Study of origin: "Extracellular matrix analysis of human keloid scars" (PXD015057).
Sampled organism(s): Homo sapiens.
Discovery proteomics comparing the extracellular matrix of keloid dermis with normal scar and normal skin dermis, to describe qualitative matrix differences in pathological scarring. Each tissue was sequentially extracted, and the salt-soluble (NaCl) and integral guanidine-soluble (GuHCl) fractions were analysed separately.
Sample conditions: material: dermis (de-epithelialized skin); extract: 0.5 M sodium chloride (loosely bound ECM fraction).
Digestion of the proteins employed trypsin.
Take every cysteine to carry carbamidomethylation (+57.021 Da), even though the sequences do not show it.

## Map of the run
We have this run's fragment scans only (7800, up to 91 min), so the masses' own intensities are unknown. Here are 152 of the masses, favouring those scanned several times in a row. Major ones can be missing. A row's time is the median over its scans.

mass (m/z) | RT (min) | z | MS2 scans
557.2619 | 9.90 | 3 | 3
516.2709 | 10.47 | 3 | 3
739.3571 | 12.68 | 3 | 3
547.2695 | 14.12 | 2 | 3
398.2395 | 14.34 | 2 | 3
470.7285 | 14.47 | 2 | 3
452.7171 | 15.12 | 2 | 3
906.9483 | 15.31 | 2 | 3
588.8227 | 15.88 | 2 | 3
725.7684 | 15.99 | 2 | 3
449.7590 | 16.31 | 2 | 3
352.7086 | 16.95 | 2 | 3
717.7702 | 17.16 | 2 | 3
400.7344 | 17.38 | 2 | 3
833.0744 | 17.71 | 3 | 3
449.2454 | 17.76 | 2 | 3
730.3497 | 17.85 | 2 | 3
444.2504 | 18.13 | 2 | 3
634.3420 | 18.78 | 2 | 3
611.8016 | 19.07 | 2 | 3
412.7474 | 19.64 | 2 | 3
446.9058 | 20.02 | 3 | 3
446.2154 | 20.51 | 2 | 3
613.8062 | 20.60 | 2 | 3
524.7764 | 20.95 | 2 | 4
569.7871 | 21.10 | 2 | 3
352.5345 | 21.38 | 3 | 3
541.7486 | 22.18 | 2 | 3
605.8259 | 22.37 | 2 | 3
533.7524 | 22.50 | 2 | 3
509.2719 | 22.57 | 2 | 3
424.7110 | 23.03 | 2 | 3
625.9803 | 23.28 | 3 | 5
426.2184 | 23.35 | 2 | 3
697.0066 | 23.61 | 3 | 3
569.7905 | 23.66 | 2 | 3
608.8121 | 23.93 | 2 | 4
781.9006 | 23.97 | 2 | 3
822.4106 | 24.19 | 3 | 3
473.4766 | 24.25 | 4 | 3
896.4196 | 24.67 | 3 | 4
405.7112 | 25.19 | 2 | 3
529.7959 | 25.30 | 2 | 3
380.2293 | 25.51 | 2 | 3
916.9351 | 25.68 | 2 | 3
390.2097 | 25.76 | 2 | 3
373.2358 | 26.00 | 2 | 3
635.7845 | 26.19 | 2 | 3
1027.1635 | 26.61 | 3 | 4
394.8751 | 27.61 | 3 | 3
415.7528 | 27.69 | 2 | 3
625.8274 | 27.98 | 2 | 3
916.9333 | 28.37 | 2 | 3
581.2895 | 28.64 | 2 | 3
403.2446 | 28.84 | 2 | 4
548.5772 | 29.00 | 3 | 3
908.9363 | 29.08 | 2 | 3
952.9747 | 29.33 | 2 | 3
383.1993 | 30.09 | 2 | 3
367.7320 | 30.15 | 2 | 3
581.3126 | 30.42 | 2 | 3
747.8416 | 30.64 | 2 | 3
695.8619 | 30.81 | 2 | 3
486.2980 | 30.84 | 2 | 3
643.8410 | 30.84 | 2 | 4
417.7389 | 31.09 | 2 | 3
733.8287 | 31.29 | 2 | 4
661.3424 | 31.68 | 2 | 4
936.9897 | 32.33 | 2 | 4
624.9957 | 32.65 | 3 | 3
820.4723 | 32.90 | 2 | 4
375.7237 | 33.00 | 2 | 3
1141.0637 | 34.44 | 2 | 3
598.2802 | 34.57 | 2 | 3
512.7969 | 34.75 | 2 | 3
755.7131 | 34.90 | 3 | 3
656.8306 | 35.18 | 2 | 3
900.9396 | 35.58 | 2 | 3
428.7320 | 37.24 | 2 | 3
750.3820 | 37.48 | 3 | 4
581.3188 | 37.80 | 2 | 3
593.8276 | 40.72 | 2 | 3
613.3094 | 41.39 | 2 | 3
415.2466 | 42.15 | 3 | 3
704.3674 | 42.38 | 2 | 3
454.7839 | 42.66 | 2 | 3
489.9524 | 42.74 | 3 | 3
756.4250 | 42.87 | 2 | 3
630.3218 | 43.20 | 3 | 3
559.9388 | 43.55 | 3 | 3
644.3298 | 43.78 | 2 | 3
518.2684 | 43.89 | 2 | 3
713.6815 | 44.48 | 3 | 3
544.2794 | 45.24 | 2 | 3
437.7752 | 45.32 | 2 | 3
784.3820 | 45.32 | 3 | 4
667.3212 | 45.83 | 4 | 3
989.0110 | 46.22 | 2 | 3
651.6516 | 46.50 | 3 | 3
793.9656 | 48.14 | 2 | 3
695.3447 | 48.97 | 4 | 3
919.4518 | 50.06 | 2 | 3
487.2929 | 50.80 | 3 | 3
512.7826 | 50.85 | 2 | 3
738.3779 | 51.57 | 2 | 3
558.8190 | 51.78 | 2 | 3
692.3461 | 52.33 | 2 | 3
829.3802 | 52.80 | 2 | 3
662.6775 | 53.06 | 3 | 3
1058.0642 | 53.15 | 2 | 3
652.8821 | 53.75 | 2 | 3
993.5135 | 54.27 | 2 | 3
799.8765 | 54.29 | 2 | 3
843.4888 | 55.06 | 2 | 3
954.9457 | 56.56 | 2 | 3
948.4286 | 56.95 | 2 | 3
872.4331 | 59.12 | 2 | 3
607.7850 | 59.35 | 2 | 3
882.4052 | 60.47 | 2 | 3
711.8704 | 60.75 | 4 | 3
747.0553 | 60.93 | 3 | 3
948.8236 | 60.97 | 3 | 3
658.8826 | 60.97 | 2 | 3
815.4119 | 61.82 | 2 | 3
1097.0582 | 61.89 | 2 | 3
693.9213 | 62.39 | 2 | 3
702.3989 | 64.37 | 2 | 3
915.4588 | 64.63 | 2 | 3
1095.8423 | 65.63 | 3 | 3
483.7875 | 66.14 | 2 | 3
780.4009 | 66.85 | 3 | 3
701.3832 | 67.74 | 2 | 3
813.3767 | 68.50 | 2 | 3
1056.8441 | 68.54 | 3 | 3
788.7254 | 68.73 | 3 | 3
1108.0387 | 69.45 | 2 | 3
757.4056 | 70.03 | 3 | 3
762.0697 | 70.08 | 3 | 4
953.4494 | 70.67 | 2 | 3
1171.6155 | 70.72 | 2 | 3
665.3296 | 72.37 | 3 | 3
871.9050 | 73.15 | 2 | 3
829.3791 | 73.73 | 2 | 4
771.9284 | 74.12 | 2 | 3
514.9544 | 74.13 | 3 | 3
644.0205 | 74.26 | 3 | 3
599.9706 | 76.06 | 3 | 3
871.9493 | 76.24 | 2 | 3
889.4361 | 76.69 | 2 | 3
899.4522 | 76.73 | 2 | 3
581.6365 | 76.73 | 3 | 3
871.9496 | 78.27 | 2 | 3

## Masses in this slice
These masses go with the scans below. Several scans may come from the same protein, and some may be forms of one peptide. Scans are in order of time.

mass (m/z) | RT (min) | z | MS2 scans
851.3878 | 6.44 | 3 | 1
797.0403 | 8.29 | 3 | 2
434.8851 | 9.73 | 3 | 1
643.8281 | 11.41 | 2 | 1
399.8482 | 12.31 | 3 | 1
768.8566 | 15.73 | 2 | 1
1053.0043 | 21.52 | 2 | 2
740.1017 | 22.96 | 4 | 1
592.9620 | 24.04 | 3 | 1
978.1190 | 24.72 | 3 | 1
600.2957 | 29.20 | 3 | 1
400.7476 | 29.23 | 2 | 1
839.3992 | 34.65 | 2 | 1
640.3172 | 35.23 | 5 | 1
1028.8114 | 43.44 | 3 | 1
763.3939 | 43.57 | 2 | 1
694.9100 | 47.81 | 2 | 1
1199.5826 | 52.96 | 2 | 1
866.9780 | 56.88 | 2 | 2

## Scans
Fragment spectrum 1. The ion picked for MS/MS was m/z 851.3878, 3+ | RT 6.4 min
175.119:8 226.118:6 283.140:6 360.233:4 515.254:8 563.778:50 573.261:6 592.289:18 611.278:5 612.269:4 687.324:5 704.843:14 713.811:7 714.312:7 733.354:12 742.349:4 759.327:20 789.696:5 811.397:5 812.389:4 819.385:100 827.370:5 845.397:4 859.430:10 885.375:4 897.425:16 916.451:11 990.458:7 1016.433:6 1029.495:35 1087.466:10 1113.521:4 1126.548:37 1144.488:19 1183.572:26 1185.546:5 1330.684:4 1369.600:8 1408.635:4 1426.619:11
Ion assignments: y1 +R = 175.119 | y3 +GK = 360.233 | y8 = 859.430 | y9 +G = 916.451 | y10 +P(ox) = 1029.495 | y10(2+) = 515.254 | y11 +P = 1126.548 | y11(2+) = 563.778 | y12 +G = 1183.572 | y12(2+) = 592.289 | y14(2+) +PQ = 704.843 | y15(2+) +G = 733.354 | y17(2+) +SA = 812.389 | y19(2+) +P(ox)G = 897.425 | y21(2+) +GE = 990.458 | b6 = 573.261 | b8 +GE = 759.327 | b11 +P(ox)GS = 1016.433 | b12 +A = 1087.466 | b13 +G = 1144.488 | b15 +PQ = 1369.600 | b16 +G = 1426.619 | b16(2+) = 713.811 | b7-18 = 612.269 | parent-18(3+) = 845.397 | internal PQ = 226.118 | internal GPQ = 283.140 | b16(2+) isotope = 714.312
Best hit: GESGNKGEP(ox)GSAGPQGPP(ox)GPSGEEGKR (confidence 70%); else something unlisted (confidence 30%)

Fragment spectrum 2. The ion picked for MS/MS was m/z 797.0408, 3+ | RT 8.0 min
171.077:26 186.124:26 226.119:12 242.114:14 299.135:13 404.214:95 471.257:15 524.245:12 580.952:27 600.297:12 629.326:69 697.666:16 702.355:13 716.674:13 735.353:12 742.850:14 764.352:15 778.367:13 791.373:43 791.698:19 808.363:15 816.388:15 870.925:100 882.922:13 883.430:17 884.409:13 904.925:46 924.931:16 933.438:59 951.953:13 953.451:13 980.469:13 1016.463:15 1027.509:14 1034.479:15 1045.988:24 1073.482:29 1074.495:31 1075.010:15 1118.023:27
Ion assignments: y4 = 404.214 | y7 +PGA = 629.326 | y11 = 1016.463 | y12 +G = 1073.482 | y16(2+) = 742.850 | y17(2+) +P = 791.373 | y20(2+) +P(ox)GG = 904.925 | y21(2+) +G = 933.438 | y23(2+) +PQ = 1045.988 | y24(2+) +G = 1074.495 | y24(3+) = 716.674 | y25(2+) +S = 1118.023 | b3 +GPS = 242.114 | b4 +G = 299.135 | b6 +PQ = 524.245 | b10 = 808.363 | b19(2+) = 816.388 | y10-18 = 884.409 | y21-17(2+) = 924.931 | b17-18(2+) = 735.353 | internal GP(ox) = 171.077 | internal KG = 186.124 | internal PQ = 226.119
Best hit: GPSGPQGP(ox)GGPP(ox)GP(ox)KGNSGEPGAP(ox)GSK (confidence 35%); else something unlisted (confidence 65%)

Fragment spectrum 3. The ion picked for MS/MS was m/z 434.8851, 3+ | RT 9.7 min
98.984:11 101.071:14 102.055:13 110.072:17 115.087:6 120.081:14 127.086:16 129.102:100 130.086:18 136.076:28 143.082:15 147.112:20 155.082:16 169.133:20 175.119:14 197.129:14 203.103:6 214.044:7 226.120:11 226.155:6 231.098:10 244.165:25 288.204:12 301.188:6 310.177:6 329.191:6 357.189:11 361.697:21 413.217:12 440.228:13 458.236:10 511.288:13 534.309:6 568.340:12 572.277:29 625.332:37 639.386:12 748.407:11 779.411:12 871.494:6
Ion assignments: y1 +K = 147.112 | y2 +P = 244.165 | y3 +G = 301.188 | y5 +PP(ox) = 511.288 | y7 +GG = 625.332 | y8(2+) +P = 361.697 | y9 +G = 779.411 | b2 +GP = 155.082 | y1-18 = 129.102 | y1-17 = 130.086 | y2-18 = 226.155 | a2 = 127.086 | imm Q = 101.071
Best hit: GPSGPQGPGGPP(ox)GPK (confidence 70%); else something unlisted (confidence 30%)

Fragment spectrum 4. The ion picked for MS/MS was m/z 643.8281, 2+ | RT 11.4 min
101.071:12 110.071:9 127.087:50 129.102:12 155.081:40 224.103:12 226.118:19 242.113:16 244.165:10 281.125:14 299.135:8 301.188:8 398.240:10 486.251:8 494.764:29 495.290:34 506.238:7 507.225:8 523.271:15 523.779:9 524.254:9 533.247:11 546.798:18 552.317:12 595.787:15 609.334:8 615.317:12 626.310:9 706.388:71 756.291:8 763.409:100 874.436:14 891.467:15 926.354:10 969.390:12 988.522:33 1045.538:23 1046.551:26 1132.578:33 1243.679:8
Ion assignments: y2 +PK = 244.165 | y3 +G = 301.188 | y4 +P = 398.240 | y5 +P = 495.290 | y6 +G = 552.317 | y7 +G = 609.334 | y8 +P = 706.388 | y9 +G = 763.409 | y10 +Q = 891.467 | y11 +P = 988.522 | y11(2+) = 494.764 | y12 +G = 1045.538 | y12(2+) = 523.271 | y13 +S = 1132.578 | y14(2+) +P = 615.317 | b2 +GP = 155.081 | b3 +S = 242.113 | b4 +G = 299.135 | y1-18 = 129.102 | y10-17 = 874.436 | y11-17(2+) = 486.251 | b3-18 = 224.103 | b4-18 = 281.125 | b6-18 = 506.238 | b6-17 = 507.225 | a2 = 127.087 | internal PQ = 226.118 | imm Q = 101.071 | y12 isotope = 1046.551
Best hit: GPSGPQGPGGPPGPK (confidence 99%)

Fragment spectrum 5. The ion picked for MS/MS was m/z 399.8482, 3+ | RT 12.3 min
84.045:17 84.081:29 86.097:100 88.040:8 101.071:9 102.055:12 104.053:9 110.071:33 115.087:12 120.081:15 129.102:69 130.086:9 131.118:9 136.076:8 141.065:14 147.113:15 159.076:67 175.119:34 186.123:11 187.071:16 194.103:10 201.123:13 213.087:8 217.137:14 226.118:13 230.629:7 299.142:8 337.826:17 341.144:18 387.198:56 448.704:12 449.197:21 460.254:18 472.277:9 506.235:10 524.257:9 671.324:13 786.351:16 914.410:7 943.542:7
Ion assignments: y1 +R = 175.119 | y3 +PD = 387.198 | y3(2+) = 194.103 | y4 +H = 524.257 | y5 +F = 671.324 | y6 +D = 786.351 | y7 +Q = 914.410 | y8(2+) +P = 506.235 | y8(3+) = 337.826 | b2 +DA = 187.071 | y7-18(2+) = 448.704 | y7-17(2+) = 449.197 | a1 = 88.040 | a2 = 159.076 | internal PD = 213.087 | internal PQ = 226.118 | internal PQD = 341.144 | imm Q-17 = 84.045 | imm Q = 101.071 | imm H = 110.071 | imm F = 120.081
Best hit: DAPQDFHPDR (confidence 99%)

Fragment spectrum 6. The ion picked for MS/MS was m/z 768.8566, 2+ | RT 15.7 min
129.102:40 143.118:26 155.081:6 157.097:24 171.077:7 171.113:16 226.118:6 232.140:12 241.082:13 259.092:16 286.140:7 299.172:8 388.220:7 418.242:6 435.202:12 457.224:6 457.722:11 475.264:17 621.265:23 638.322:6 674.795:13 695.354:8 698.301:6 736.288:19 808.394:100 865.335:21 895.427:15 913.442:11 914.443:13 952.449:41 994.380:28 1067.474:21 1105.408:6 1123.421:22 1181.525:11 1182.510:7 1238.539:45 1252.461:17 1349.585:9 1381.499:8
Ion assignments: y2 +GR = 232.140 | y4 +SV = 418.242 | y5 +G = 475.264 | y6 +Y = 638.322 | y7 +G = 695.354 | y8 +P(ox) = 808.394 | y9 +S = 895.427 | y10 +G = 952.449 | y11 +D = 1067.474 | y12 +N = 1181.525 | y13 +G = 1238.539 | b2 +GL = 171.113 | b3 +Q = 299.172 | y14-17 = 1349.585 | y14-18(2+) = 674.795 | a2 = 143.118 | internal VG-28 = 129.102 | internal VG = 157.097 | internal P(ox)G = 171.077
Best hit: GLQGNDGSP(ox)GYGSVGR (confidence 90%)

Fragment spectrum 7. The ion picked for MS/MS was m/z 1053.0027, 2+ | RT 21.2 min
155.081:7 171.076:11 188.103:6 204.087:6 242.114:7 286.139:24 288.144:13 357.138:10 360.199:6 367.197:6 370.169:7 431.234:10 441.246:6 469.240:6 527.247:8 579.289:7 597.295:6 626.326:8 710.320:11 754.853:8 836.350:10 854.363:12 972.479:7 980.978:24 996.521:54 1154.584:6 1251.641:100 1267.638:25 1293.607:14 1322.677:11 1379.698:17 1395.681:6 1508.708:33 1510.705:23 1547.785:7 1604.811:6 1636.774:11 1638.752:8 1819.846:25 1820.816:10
Ion assignments: y3 +GQR = 360.199 | y4 +A = 431.234 | y10 = 996.521 | y12 +GT = 1154.584 | y13 +P = 1251.641 | y13(2+) = 626.326 | y14 +A = 1322.677 | y15 +G = 1379.698 | y17 +PA = 1547.785 | y18 +G = 1604.811 | y22(2+) = 980.978 | b11 = 854.363 | b11-18 = 836.350 | internal GP = 155.081 | internal P(ox)G = 171.076 | internal P(ox)GA = 242.114 | internal P(ox)GAD = 357.138
Best hit: GSP(ox)GADGPAGAPGTP(ox)GPQGIAGQR (confidence 35%); else something unlisted (confidence 65%)

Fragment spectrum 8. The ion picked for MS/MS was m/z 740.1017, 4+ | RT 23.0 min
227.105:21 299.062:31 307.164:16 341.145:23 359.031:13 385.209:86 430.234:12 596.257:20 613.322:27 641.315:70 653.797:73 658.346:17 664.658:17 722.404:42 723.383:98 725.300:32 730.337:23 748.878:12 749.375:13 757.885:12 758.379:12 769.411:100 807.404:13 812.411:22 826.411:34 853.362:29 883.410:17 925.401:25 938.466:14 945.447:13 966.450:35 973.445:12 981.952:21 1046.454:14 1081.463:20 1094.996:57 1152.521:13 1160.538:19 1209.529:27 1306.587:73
Ion assignments: y4 = 596.257 | y5 +E = 725.300 | y6 +Q = 853.362 | y7 +L = 966.450 | y8 +D = 1081.463 | y9 +A = 1152.521 | y10 +G = 1209.529 | y11 +P = 1306.587 | y11(2+) = 653.797 | b5 = 641.315 | b6 +K = 769.411 | b6(2+) = 385.209 | a5 = 613.322 | internal PE = 227.105 | internal PGAD = 341.145
Best hit: SRYPHKPEIN(deam)STTHPGADLQENFCR with an M+2 precursor (confidence 80%); else SRYPHKPEINSTTHPGADLQENFCR with an M+3 precursor (confidence 5%)
A deamidated peptide is hard to tell from a heavier isotope of the unmodified one.

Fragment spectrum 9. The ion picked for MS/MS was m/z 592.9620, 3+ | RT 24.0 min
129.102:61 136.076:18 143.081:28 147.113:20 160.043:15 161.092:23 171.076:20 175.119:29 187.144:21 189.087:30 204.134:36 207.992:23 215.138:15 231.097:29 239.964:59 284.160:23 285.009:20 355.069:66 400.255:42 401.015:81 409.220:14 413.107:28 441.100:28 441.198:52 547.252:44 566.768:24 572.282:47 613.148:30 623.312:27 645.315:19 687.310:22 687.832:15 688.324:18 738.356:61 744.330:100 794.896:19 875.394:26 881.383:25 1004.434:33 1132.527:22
Ion assignments: y1 +K = 147.113 | y2 +G = 204.134 | y4 +PV = 400.255 | y8 = 875.394 | y9 +E = 1004.434 | y10 +K = 1132.527 | y10(2+) = 566.768 | y11(2+) +I = 623.312 | y12(2+) +E = 687.832 | y13(2+) +T = 738.356 | y14(2+) +I = 794.896 | b2 +ST = 189.087 | y1-18 = 129.102 | b2-18 = 171.076 | b3-18 = 284.160 | a2 = 161.092 | internal DEPV = 441.198
Best hit: STITEIKECADEPVGK (confidence 99%)

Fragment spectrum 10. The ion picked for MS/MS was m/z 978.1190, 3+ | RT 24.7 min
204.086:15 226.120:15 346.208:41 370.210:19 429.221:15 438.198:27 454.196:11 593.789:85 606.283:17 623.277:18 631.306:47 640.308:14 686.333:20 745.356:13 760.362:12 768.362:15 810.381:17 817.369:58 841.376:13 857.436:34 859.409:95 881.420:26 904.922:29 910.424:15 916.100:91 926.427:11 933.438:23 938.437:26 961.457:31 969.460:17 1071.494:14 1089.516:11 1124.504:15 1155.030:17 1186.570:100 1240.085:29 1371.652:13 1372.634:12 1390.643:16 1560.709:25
Ion assignments: y4 = 346.208 | y7 +P(ox)GD = 631.306 | y8 +E = 760.362 | y9 +G = 817.369 | y13 = 1186.570 | y13(2+) = 593.789 | y15 +GQ = 1371.652 | y15(2+) = 686.333 | y20(2+) = 904.922 | y21(2+) +G = 933.438 | y26(2+) = 1155.030 | y28(2+) +P(ox)G = 1240.085 | y31(3+) +P(ox)GP = 916.100 | b5 = 454.196 | b13 = 1124.504 | internal GPA = 226.120 | internal P(ox)GAK = 370.210 | internal P(ox)GPP(ox)G = 438.198
Best hit: GEP(ox)GPP(ox)GPAGFAGPPGADGQP(ox)GAKGEP(ox)GDAGAK (confidence 35%); else something unlisted (confidence 65%)

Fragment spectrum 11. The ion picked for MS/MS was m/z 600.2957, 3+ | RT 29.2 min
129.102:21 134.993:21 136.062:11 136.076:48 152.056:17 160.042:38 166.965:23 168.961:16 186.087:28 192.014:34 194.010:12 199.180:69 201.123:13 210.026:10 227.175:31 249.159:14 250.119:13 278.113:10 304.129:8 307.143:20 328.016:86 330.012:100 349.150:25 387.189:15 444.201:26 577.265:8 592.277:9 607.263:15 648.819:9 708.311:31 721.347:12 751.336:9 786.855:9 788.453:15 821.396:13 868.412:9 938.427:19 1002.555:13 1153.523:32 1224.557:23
Ion assignments: y2 +CK = 307.143 | y3 +H = 444.201 | y4 +Y = 607.263 | y5 +T = 708.311 | y6 +I = 821.396 | b2 +LL = 227.175 | y1-18 = 129.102 | a2 = 199.180 | internal ANY = 349.150 | imm Y = 136.076
Best hit: LLANYASQN(deam)ITYHCK with an M+2 precursor (confidence 45%); else LLAN(deam)YASQNITYHCK with an M+2 precursor (confidence 35%); else LLANYASQ(deam)NITYHCK with an M+2 precursor (confidence 10%); else something unlisted (confidence 10%)

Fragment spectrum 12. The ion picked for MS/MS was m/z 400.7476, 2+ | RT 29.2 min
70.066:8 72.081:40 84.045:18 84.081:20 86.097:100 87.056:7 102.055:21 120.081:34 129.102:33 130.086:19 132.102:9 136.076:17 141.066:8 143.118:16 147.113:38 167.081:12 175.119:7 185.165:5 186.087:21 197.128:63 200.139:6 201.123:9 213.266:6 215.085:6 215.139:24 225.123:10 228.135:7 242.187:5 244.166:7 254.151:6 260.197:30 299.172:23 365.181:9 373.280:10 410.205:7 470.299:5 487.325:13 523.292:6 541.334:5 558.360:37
Ion assignments: y1 +K = 147.113 | y2 +L = 260.197 | y3 +I = 373.280 | y4 +N = 487.325 | y4(2+) = 244.166 | y5 +A = 558.360 | y1-18 = 129.102 | y1-17 = 130.086 | y2-18 = 242.187 | y4-17 = 470.299 | y5-17 = 541.334 | b2-18 = 225.123 | b4-18 = 410.205 | b5-18 = 523.292 | a1 = 102.055 | a2 = 215.139 | internal AN = 186.087 | internal NI-28 = 200.139 | internal NI = 228.135 | internal LAN = 299.172 | imm E-18 = 84.045 | imm K-17 = 84.081 | imm L/I = 86.097 | imm N = 87.056
Best hit: ELANILK (confidence 90%)

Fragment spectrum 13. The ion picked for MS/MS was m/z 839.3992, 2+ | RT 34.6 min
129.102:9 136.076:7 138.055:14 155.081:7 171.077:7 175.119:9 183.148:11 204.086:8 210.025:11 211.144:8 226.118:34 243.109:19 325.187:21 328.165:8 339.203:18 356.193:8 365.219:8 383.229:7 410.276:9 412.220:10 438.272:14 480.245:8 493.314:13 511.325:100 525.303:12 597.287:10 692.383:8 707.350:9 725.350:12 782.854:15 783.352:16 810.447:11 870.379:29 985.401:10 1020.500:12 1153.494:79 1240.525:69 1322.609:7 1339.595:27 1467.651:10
Ion assignments: y1 +R = 175.119 | y4 +YVC = 597.287 | y6 +GE = 783.352 | y7 +S = 870.379 | y8 +D = 985.401 | y10 +PA = 1153.494 | y11 +S = 1240.525 | y12 +V = 1339.595 | y13 +Q = 1467.651 | y14(2+) +P = 782.854 | b2 +LP = 211.144 | b3 +Q = 339.203 | b4 +V = 438.272 | b5 +S = 525.303 | a2 = 183.148 | a4 = 410.276 | internal PQ = 226.118 | internal PQV = 325.187 | internal PQVS = 412.220 | imm Y = 136.076
Best hit: LPQVSPADSGEYVCR (confidence 99%)

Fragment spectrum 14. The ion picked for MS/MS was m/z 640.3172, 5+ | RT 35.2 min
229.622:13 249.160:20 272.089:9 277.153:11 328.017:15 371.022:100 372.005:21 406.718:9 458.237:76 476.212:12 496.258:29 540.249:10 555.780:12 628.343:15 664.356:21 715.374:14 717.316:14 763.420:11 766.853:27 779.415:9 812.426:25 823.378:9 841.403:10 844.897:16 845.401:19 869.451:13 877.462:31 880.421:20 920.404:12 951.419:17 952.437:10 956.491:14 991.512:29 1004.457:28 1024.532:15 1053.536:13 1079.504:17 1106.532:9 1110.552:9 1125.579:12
Ion assignments: y4 = 458.237 | y4(2+) = 229.622 | y6 +GL = 628.343 | y7 +S = 715.374 | y8 +P = 812.426 | y8(2+) = 406.718 | y9 +G = 869.451 | y10 +S = 956.491 | y11 +P = 1053.536 | y12 +G = 1110.552 | y12(2+) = 555.780 | b16(2+) = 717.316 | b17(2+) +V = 766.853 | b19(2+) +VG = 844.897 | b20(2+) +A = 880.421 | b19(2+) isotope = 845.401
Best hit: GPSGPP(ox)GPDGNKGEP(ox)GVVGAVGTAGPSGPSGLPGER (confidence 25%); else something unlisted (confidence 75%)

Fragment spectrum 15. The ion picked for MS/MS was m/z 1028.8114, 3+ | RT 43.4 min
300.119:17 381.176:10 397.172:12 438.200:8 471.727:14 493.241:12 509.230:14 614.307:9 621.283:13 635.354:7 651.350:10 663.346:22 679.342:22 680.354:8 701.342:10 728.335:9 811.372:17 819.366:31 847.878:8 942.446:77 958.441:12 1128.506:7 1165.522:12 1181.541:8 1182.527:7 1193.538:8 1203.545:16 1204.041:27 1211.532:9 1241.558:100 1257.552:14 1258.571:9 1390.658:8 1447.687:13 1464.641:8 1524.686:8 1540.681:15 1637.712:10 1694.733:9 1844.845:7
Ion assignments: y6 = 614.307 | y7 +S = 701.342 | y10 +P(ox)GA = 942.446 | y10(2+) = 471.727 | y12 +GE = 1128.506 | y13 +P(ox) = 1241.558 | y13(2+) = 621.283 | y16 +P(ox)GE = 1540.681 | y17 +P = 1637.712 | y17(2+) = 819.366 | y18 +G = 1694.733 | y18(2+) = 847.878 | y25(2+) = 1211.532 | b8 = 663.346 | b15 = 1390.658 | b16 +G = 1447.687 | a8 = 635.354 | internal P(ox)GE = 300.119 | internal PP(ox)GE = 397.172 | internal P(ox)GPPGA = 493.241
Best hit: GLP(ox)GPPGAP(ox)GPQGFQGPP(ox)GEP(ox)GEP(ox)GASGPMGPR (confidence 35%); else something unlisted (confidence 65%)

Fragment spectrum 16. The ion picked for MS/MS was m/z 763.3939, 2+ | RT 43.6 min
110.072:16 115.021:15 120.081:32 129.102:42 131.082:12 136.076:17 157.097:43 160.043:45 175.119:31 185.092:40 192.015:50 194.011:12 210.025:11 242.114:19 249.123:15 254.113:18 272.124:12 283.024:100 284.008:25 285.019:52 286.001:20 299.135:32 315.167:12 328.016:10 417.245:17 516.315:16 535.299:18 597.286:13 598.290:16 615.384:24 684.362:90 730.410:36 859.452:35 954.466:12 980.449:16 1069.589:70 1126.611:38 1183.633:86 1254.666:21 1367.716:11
Ion assignments: y1 +R = 175.119 | y3 +IE = 417.245 | y4 +V = 516.315 | y5 +V = 615.384 | y6 +D = 730.410 | y7 +E = 859.452 | y9 +PL = 1069.589 | y9(2+) = 535.299 | y10 +G = 1126.611 | y11 +G = 1183.633 | y12 +A = 1254.666 | y13 +P(ox) = 1367.716 | y13(2+) = 684.362 | b3 +ASP(ox) = 272.124 | b3-18 = 254.113 | a2 = 131.082 | internal P(ox)A-28 = 157.097 | internal P(ox)A = 185.092 | internal P(ox)AG = 242.114 | internal P(ox)AGG = 299.135
Best hit: ASP(ox)AGGPLEDVVIER (confidence 90%)

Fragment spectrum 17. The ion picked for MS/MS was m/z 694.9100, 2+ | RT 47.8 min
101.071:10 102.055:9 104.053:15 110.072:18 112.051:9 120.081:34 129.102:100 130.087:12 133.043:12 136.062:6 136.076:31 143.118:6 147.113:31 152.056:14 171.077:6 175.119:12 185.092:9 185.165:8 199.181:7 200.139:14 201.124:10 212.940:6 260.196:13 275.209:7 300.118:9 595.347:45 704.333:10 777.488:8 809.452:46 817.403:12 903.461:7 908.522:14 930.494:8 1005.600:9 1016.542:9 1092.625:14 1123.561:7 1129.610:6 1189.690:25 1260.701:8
Ion assignments: y1 +K = 147.113 | y2 +L = 260.196 | y6 = 777.488 | y8 +DL = 1005.600 | y9 +S = 1092.625 | y10 +P = 1189.690 | y10(2+) = 595.347 | y11 +A = 1260.701 | b2 +KA = 200.139 | b8 = 903.461 | b9 +I = 1016.542 | b10 +I = 1129.610 | y1-18 = 129.102 | y1-17 = 130.087 | internal PSD = 300.118 | imm Q = 101.071 | imm Y = 136.076
Best hit: KAPSDLYQIILK (confidence 99%)

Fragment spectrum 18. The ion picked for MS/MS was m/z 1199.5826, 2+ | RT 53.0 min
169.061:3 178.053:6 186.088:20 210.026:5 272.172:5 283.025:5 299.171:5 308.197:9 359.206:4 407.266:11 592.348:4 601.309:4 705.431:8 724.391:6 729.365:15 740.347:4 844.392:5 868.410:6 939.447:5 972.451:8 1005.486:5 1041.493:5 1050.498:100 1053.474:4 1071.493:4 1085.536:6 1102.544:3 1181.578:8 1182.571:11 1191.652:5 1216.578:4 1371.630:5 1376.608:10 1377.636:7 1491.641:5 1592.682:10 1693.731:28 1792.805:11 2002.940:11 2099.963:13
Ion assignments: y2 +PR = 272.172 | y3 +S = 359.206 | y6 +GNA = 601.309 | y7 +Q = 729.365 | y8 +D = 844.392 | y9 +Q = 972.451 | y10 +I = 1085.536 | y11 +M = 1216.578 | y12 +C = 1376.608 | y13 +D = 1491.641 | y14 +T = 1592.682 | y15 +T = 1693.731 | y16 +V = 1792.805 | y18 +PL = 2002.940 | y19(2+) +P = 1050.498 | b2 +GQ = 186.088 | b3 +I = 299.171 | b7 = 705.431 | y19-18(2+) = 1041.493 | b2-17 = 169.061 | internal IPP = 308.197 | internal PPLV = 407.266
Best hit: GQIPPLVTTDCMIQDQGNASPR (confidence 99%)

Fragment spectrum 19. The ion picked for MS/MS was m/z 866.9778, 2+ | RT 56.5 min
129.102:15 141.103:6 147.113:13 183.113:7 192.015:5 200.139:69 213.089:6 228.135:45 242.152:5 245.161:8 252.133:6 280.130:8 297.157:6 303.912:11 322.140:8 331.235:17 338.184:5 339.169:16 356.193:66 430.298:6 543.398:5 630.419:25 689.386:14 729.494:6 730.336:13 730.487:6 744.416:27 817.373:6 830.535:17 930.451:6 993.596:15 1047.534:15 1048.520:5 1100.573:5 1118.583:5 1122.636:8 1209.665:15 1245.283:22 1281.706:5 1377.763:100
Ion assignments: y1 +K = 147.113 | y3 +AI = 331.235 | y4 +V = 430.298 | y6 +SL = 630.419 | y7 +V = 729.494 | y8 +T = 830.535 | y9 +Y = 993.596 | y10 +E = 1122.636 | y11 +S = 1209.665 | y13 +PA = 1377.763 | y13(2+) = 689.386 | b2 +NL = 228.135 | b3 +Q = 356.193 | y1-18 = 129.102 | y14-18(2+) = 744.416 | b3-18 = 338.184 | b3-17 = 339.169 | a2 = 200.139 | internal LQ = 242.152 | internal QPA = 297.157
Best hit: NLQPASEYTVSLVAIK (confidence 99%)

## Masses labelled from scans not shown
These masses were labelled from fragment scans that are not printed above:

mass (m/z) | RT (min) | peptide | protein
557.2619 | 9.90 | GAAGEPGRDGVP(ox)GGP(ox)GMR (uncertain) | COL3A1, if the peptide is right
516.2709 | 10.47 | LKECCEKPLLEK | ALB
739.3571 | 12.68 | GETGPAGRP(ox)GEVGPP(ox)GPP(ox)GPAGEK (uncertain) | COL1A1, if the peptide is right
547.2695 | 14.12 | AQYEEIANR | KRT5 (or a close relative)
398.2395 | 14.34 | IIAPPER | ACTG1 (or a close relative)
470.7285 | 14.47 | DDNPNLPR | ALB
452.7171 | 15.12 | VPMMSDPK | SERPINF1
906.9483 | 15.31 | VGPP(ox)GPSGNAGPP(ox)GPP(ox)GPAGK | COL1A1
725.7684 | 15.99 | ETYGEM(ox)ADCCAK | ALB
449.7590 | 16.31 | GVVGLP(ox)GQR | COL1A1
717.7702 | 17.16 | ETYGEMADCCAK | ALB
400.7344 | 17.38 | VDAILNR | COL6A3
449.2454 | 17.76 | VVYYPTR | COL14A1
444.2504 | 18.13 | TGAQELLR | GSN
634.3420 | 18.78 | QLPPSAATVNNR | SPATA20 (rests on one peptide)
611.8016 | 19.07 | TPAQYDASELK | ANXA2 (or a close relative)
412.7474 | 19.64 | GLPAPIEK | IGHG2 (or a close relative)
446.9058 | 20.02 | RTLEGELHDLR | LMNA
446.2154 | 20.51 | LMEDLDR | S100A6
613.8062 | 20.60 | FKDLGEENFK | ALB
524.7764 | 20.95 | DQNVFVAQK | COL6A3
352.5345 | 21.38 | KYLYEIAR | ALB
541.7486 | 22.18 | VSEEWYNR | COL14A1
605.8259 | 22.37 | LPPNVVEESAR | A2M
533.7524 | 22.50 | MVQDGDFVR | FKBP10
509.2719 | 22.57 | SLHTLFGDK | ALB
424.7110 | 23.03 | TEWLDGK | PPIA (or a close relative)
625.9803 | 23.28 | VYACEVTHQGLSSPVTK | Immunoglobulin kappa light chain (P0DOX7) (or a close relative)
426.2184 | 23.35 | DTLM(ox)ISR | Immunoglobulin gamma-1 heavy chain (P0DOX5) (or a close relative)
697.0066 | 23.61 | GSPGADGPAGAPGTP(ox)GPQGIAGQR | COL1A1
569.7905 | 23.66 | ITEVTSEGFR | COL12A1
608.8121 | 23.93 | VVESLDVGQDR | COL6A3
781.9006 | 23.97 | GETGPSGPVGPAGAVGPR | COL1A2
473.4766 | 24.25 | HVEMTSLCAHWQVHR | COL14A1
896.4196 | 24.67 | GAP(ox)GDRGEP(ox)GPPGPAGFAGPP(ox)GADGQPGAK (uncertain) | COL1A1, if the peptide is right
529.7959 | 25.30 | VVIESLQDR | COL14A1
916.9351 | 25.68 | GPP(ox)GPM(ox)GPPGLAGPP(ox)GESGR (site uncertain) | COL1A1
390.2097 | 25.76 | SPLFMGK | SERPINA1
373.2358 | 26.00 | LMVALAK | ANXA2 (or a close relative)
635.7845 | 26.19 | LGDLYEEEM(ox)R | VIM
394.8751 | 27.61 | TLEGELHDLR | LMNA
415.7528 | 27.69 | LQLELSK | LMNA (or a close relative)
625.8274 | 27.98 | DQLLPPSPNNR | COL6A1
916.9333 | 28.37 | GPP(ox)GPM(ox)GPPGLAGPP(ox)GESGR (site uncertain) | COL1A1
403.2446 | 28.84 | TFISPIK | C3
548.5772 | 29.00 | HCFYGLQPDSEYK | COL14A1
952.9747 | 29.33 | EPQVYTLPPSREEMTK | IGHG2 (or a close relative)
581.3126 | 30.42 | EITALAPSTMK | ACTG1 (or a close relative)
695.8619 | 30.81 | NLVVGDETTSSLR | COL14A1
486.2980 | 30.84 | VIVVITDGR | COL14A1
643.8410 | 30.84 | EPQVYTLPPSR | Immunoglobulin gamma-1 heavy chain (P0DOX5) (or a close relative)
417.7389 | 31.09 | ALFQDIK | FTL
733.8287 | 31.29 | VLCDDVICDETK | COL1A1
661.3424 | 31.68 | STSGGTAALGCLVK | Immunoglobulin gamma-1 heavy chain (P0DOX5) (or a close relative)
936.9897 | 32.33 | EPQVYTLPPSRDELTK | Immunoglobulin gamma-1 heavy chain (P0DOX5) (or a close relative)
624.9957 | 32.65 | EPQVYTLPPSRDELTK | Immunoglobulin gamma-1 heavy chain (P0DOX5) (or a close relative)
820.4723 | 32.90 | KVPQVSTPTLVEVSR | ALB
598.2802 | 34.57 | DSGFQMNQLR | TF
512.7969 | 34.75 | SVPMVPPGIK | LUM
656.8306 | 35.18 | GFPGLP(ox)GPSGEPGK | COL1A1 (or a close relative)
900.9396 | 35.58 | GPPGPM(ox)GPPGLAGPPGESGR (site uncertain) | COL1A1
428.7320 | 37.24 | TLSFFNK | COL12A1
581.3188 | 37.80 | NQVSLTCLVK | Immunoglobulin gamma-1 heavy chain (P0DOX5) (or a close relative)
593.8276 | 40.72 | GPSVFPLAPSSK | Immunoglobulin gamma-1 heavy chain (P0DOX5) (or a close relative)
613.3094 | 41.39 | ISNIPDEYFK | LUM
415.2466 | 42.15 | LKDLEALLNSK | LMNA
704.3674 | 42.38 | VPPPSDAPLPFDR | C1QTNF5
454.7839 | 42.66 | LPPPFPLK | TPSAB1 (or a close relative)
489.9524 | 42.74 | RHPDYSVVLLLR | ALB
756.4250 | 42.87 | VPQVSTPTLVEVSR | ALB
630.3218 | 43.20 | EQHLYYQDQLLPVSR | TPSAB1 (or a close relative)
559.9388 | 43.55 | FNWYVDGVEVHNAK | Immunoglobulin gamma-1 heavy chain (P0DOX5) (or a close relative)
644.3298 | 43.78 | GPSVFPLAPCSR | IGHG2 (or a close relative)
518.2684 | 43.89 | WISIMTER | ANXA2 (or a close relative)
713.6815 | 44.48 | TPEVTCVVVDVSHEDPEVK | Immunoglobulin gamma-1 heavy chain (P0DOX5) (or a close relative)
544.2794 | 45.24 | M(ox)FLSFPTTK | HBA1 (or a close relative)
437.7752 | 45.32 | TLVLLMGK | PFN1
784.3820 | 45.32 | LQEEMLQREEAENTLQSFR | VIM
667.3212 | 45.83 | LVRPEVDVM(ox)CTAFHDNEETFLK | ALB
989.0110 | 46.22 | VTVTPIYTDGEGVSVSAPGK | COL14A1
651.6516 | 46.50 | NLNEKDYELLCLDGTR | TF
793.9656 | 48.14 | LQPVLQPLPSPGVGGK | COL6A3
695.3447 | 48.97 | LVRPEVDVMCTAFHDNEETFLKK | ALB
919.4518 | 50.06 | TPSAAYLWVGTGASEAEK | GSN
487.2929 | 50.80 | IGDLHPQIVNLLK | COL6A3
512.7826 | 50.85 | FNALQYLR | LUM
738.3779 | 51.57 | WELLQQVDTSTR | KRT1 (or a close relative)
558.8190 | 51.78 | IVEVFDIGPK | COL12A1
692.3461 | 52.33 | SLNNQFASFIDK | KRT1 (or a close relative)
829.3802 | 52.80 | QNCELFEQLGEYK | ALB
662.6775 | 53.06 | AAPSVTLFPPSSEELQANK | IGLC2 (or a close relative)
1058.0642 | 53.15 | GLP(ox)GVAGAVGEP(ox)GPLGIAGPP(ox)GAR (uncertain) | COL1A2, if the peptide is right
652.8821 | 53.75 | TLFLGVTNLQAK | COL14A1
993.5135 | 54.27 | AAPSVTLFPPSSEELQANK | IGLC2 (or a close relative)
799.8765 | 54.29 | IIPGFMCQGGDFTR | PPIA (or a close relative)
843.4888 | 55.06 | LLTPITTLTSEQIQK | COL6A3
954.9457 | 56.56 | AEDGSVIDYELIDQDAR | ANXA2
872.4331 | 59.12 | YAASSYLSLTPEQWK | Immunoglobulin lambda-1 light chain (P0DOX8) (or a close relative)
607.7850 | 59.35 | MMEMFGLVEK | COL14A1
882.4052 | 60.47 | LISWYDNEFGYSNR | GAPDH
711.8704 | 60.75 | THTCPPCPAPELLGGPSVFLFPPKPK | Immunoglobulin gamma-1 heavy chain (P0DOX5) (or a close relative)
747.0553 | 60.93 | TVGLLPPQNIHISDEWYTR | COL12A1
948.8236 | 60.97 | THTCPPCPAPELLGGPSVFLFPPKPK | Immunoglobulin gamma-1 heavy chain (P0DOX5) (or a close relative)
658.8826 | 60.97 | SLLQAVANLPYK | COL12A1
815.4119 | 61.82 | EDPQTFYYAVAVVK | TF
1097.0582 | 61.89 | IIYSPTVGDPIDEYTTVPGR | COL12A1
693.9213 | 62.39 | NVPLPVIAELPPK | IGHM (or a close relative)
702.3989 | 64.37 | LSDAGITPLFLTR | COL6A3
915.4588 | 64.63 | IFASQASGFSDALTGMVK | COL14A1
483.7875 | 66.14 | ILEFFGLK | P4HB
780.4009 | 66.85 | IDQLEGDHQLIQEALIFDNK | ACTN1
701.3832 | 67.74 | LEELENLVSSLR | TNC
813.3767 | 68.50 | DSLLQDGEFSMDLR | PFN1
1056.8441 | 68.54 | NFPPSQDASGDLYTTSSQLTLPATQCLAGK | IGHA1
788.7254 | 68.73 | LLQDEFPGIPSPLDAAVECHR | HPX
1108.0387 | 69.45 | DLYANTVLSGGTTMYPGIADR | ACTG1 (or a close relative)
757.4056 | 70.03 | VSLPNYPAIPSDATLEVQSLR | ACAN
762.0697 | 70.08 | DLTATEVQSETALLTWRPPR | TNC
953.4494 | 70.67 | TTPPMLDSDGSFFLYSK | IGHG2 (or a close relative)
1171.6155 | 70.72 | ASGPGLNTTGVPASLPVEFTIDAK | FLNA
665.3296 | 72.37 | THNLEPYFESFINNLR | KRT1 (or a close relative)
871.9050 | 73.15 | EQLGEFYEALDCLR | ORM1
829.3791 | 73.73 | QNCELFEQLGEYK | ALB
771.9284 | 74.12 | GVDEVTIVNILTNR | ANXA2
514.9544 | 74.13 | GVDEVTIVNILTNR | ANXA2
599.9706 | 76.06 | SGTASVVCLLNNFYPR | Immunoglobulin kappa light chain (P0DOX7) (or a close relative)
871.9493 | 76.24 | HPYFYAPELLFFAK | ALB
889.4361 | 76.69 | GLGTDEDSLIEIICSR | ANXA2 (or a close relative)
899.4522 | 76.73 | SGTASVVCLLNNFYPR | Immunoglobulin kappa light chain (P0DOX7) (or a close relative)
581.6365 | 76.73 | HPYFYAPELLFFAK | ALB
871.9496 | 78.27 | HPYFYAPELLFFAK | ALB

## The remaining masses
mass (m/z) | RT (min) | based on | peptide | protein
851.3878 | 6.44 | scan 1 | GESGNKGEP(ox)GSAGPQGPP(ox)GPSGEEGKR (uncertain) | COL1A2, if the peptide is right
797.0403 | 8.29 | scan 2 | GPSGPQGP(ox)GGPP(ox)GP(ox)KGNSGEPGAP(ox)GSK (only a guess) | COL1A1, if the peptide is right
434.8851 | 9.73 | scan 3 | GPSGPQGPGGPP(ox)GPK (uncertain) | COL1A1, if the peptide is right
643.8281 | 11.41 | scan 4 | GPSGPQGPGGPPGPK | COL1A1
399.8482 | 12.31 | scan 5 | DAPQDFHPDR | FLNA
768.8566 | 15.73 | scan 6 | GLQGNDGSP(ox)GYGSVGR | COL6A6
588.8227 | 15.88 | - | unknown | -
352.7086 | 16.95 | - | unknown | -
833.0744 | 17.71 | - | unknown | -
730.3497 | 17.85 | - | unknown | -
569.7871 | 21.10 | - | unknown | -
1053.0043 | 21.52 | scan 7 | GSP(ox)GADGPAGAPGTP(ox)GPQGIAGQR (only a guess) | COL1A1, if the peptide is right
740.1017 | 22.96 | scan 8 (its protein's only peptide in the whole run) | SRYPHKPEIN(deam)STTHPGADLQENFCR with an M+2 precursor (uncertain) | F2 (rests on one peptide)
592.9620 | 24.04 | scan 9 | STITEIKECADEPVGK | GLG1
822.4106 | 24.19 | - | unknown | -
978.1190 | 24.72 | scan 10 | GEP(ox)GPP(ox)GPAGFAGPPGADGQP(ox)GAKGEP(ox)GDAGAK (only a guess) | COL1A1, if the peptide is right
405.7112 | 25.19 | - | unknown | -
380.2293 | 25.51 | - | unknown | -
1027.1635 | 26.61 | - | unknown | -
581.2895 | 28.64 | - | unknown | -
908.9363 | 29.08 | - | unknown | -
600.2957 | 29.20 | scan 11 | LLANYASQN(deam)ITYHCK with an M+2 precursor (uncertain) | COL1A2
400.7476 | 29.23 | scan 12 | ELANILK | -
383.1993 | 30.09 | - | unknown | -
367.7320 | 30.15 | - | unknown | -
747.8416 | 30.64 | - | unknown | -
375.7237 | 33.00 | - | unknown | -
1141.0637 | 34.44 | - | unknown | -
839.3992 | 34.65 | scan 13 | LPQVSPADSGEYVCR | HSPG2
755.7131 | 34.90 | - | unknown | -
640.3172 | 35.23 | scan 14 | GPSGPP(ox)GPDGNKGEP(ox)GVVGAVGTAGPSGPSGLPGER (only a guess) | COL1A2, if the peptide is right
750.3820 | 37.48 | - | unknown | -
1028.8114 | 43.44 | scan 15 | GLP(ox)GPPGAP(ox)GPQGFQGPP(ox)GEP(ox)GEP(ox)GASGPMGPR (only a guess) | COL1A1, if the peptide is right
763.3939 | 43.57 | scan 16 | ASP(ox)AGGPLEDVVIER | FKBP10
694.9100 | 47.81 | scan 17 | KAPSDLYQIILK | CAPN1
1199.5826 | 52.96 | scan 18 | GQIPPLVTTDCMIQDQGNASPR | SEC24D
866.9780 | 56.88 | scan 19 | NLQPASEYTVSLVAIK | FN1
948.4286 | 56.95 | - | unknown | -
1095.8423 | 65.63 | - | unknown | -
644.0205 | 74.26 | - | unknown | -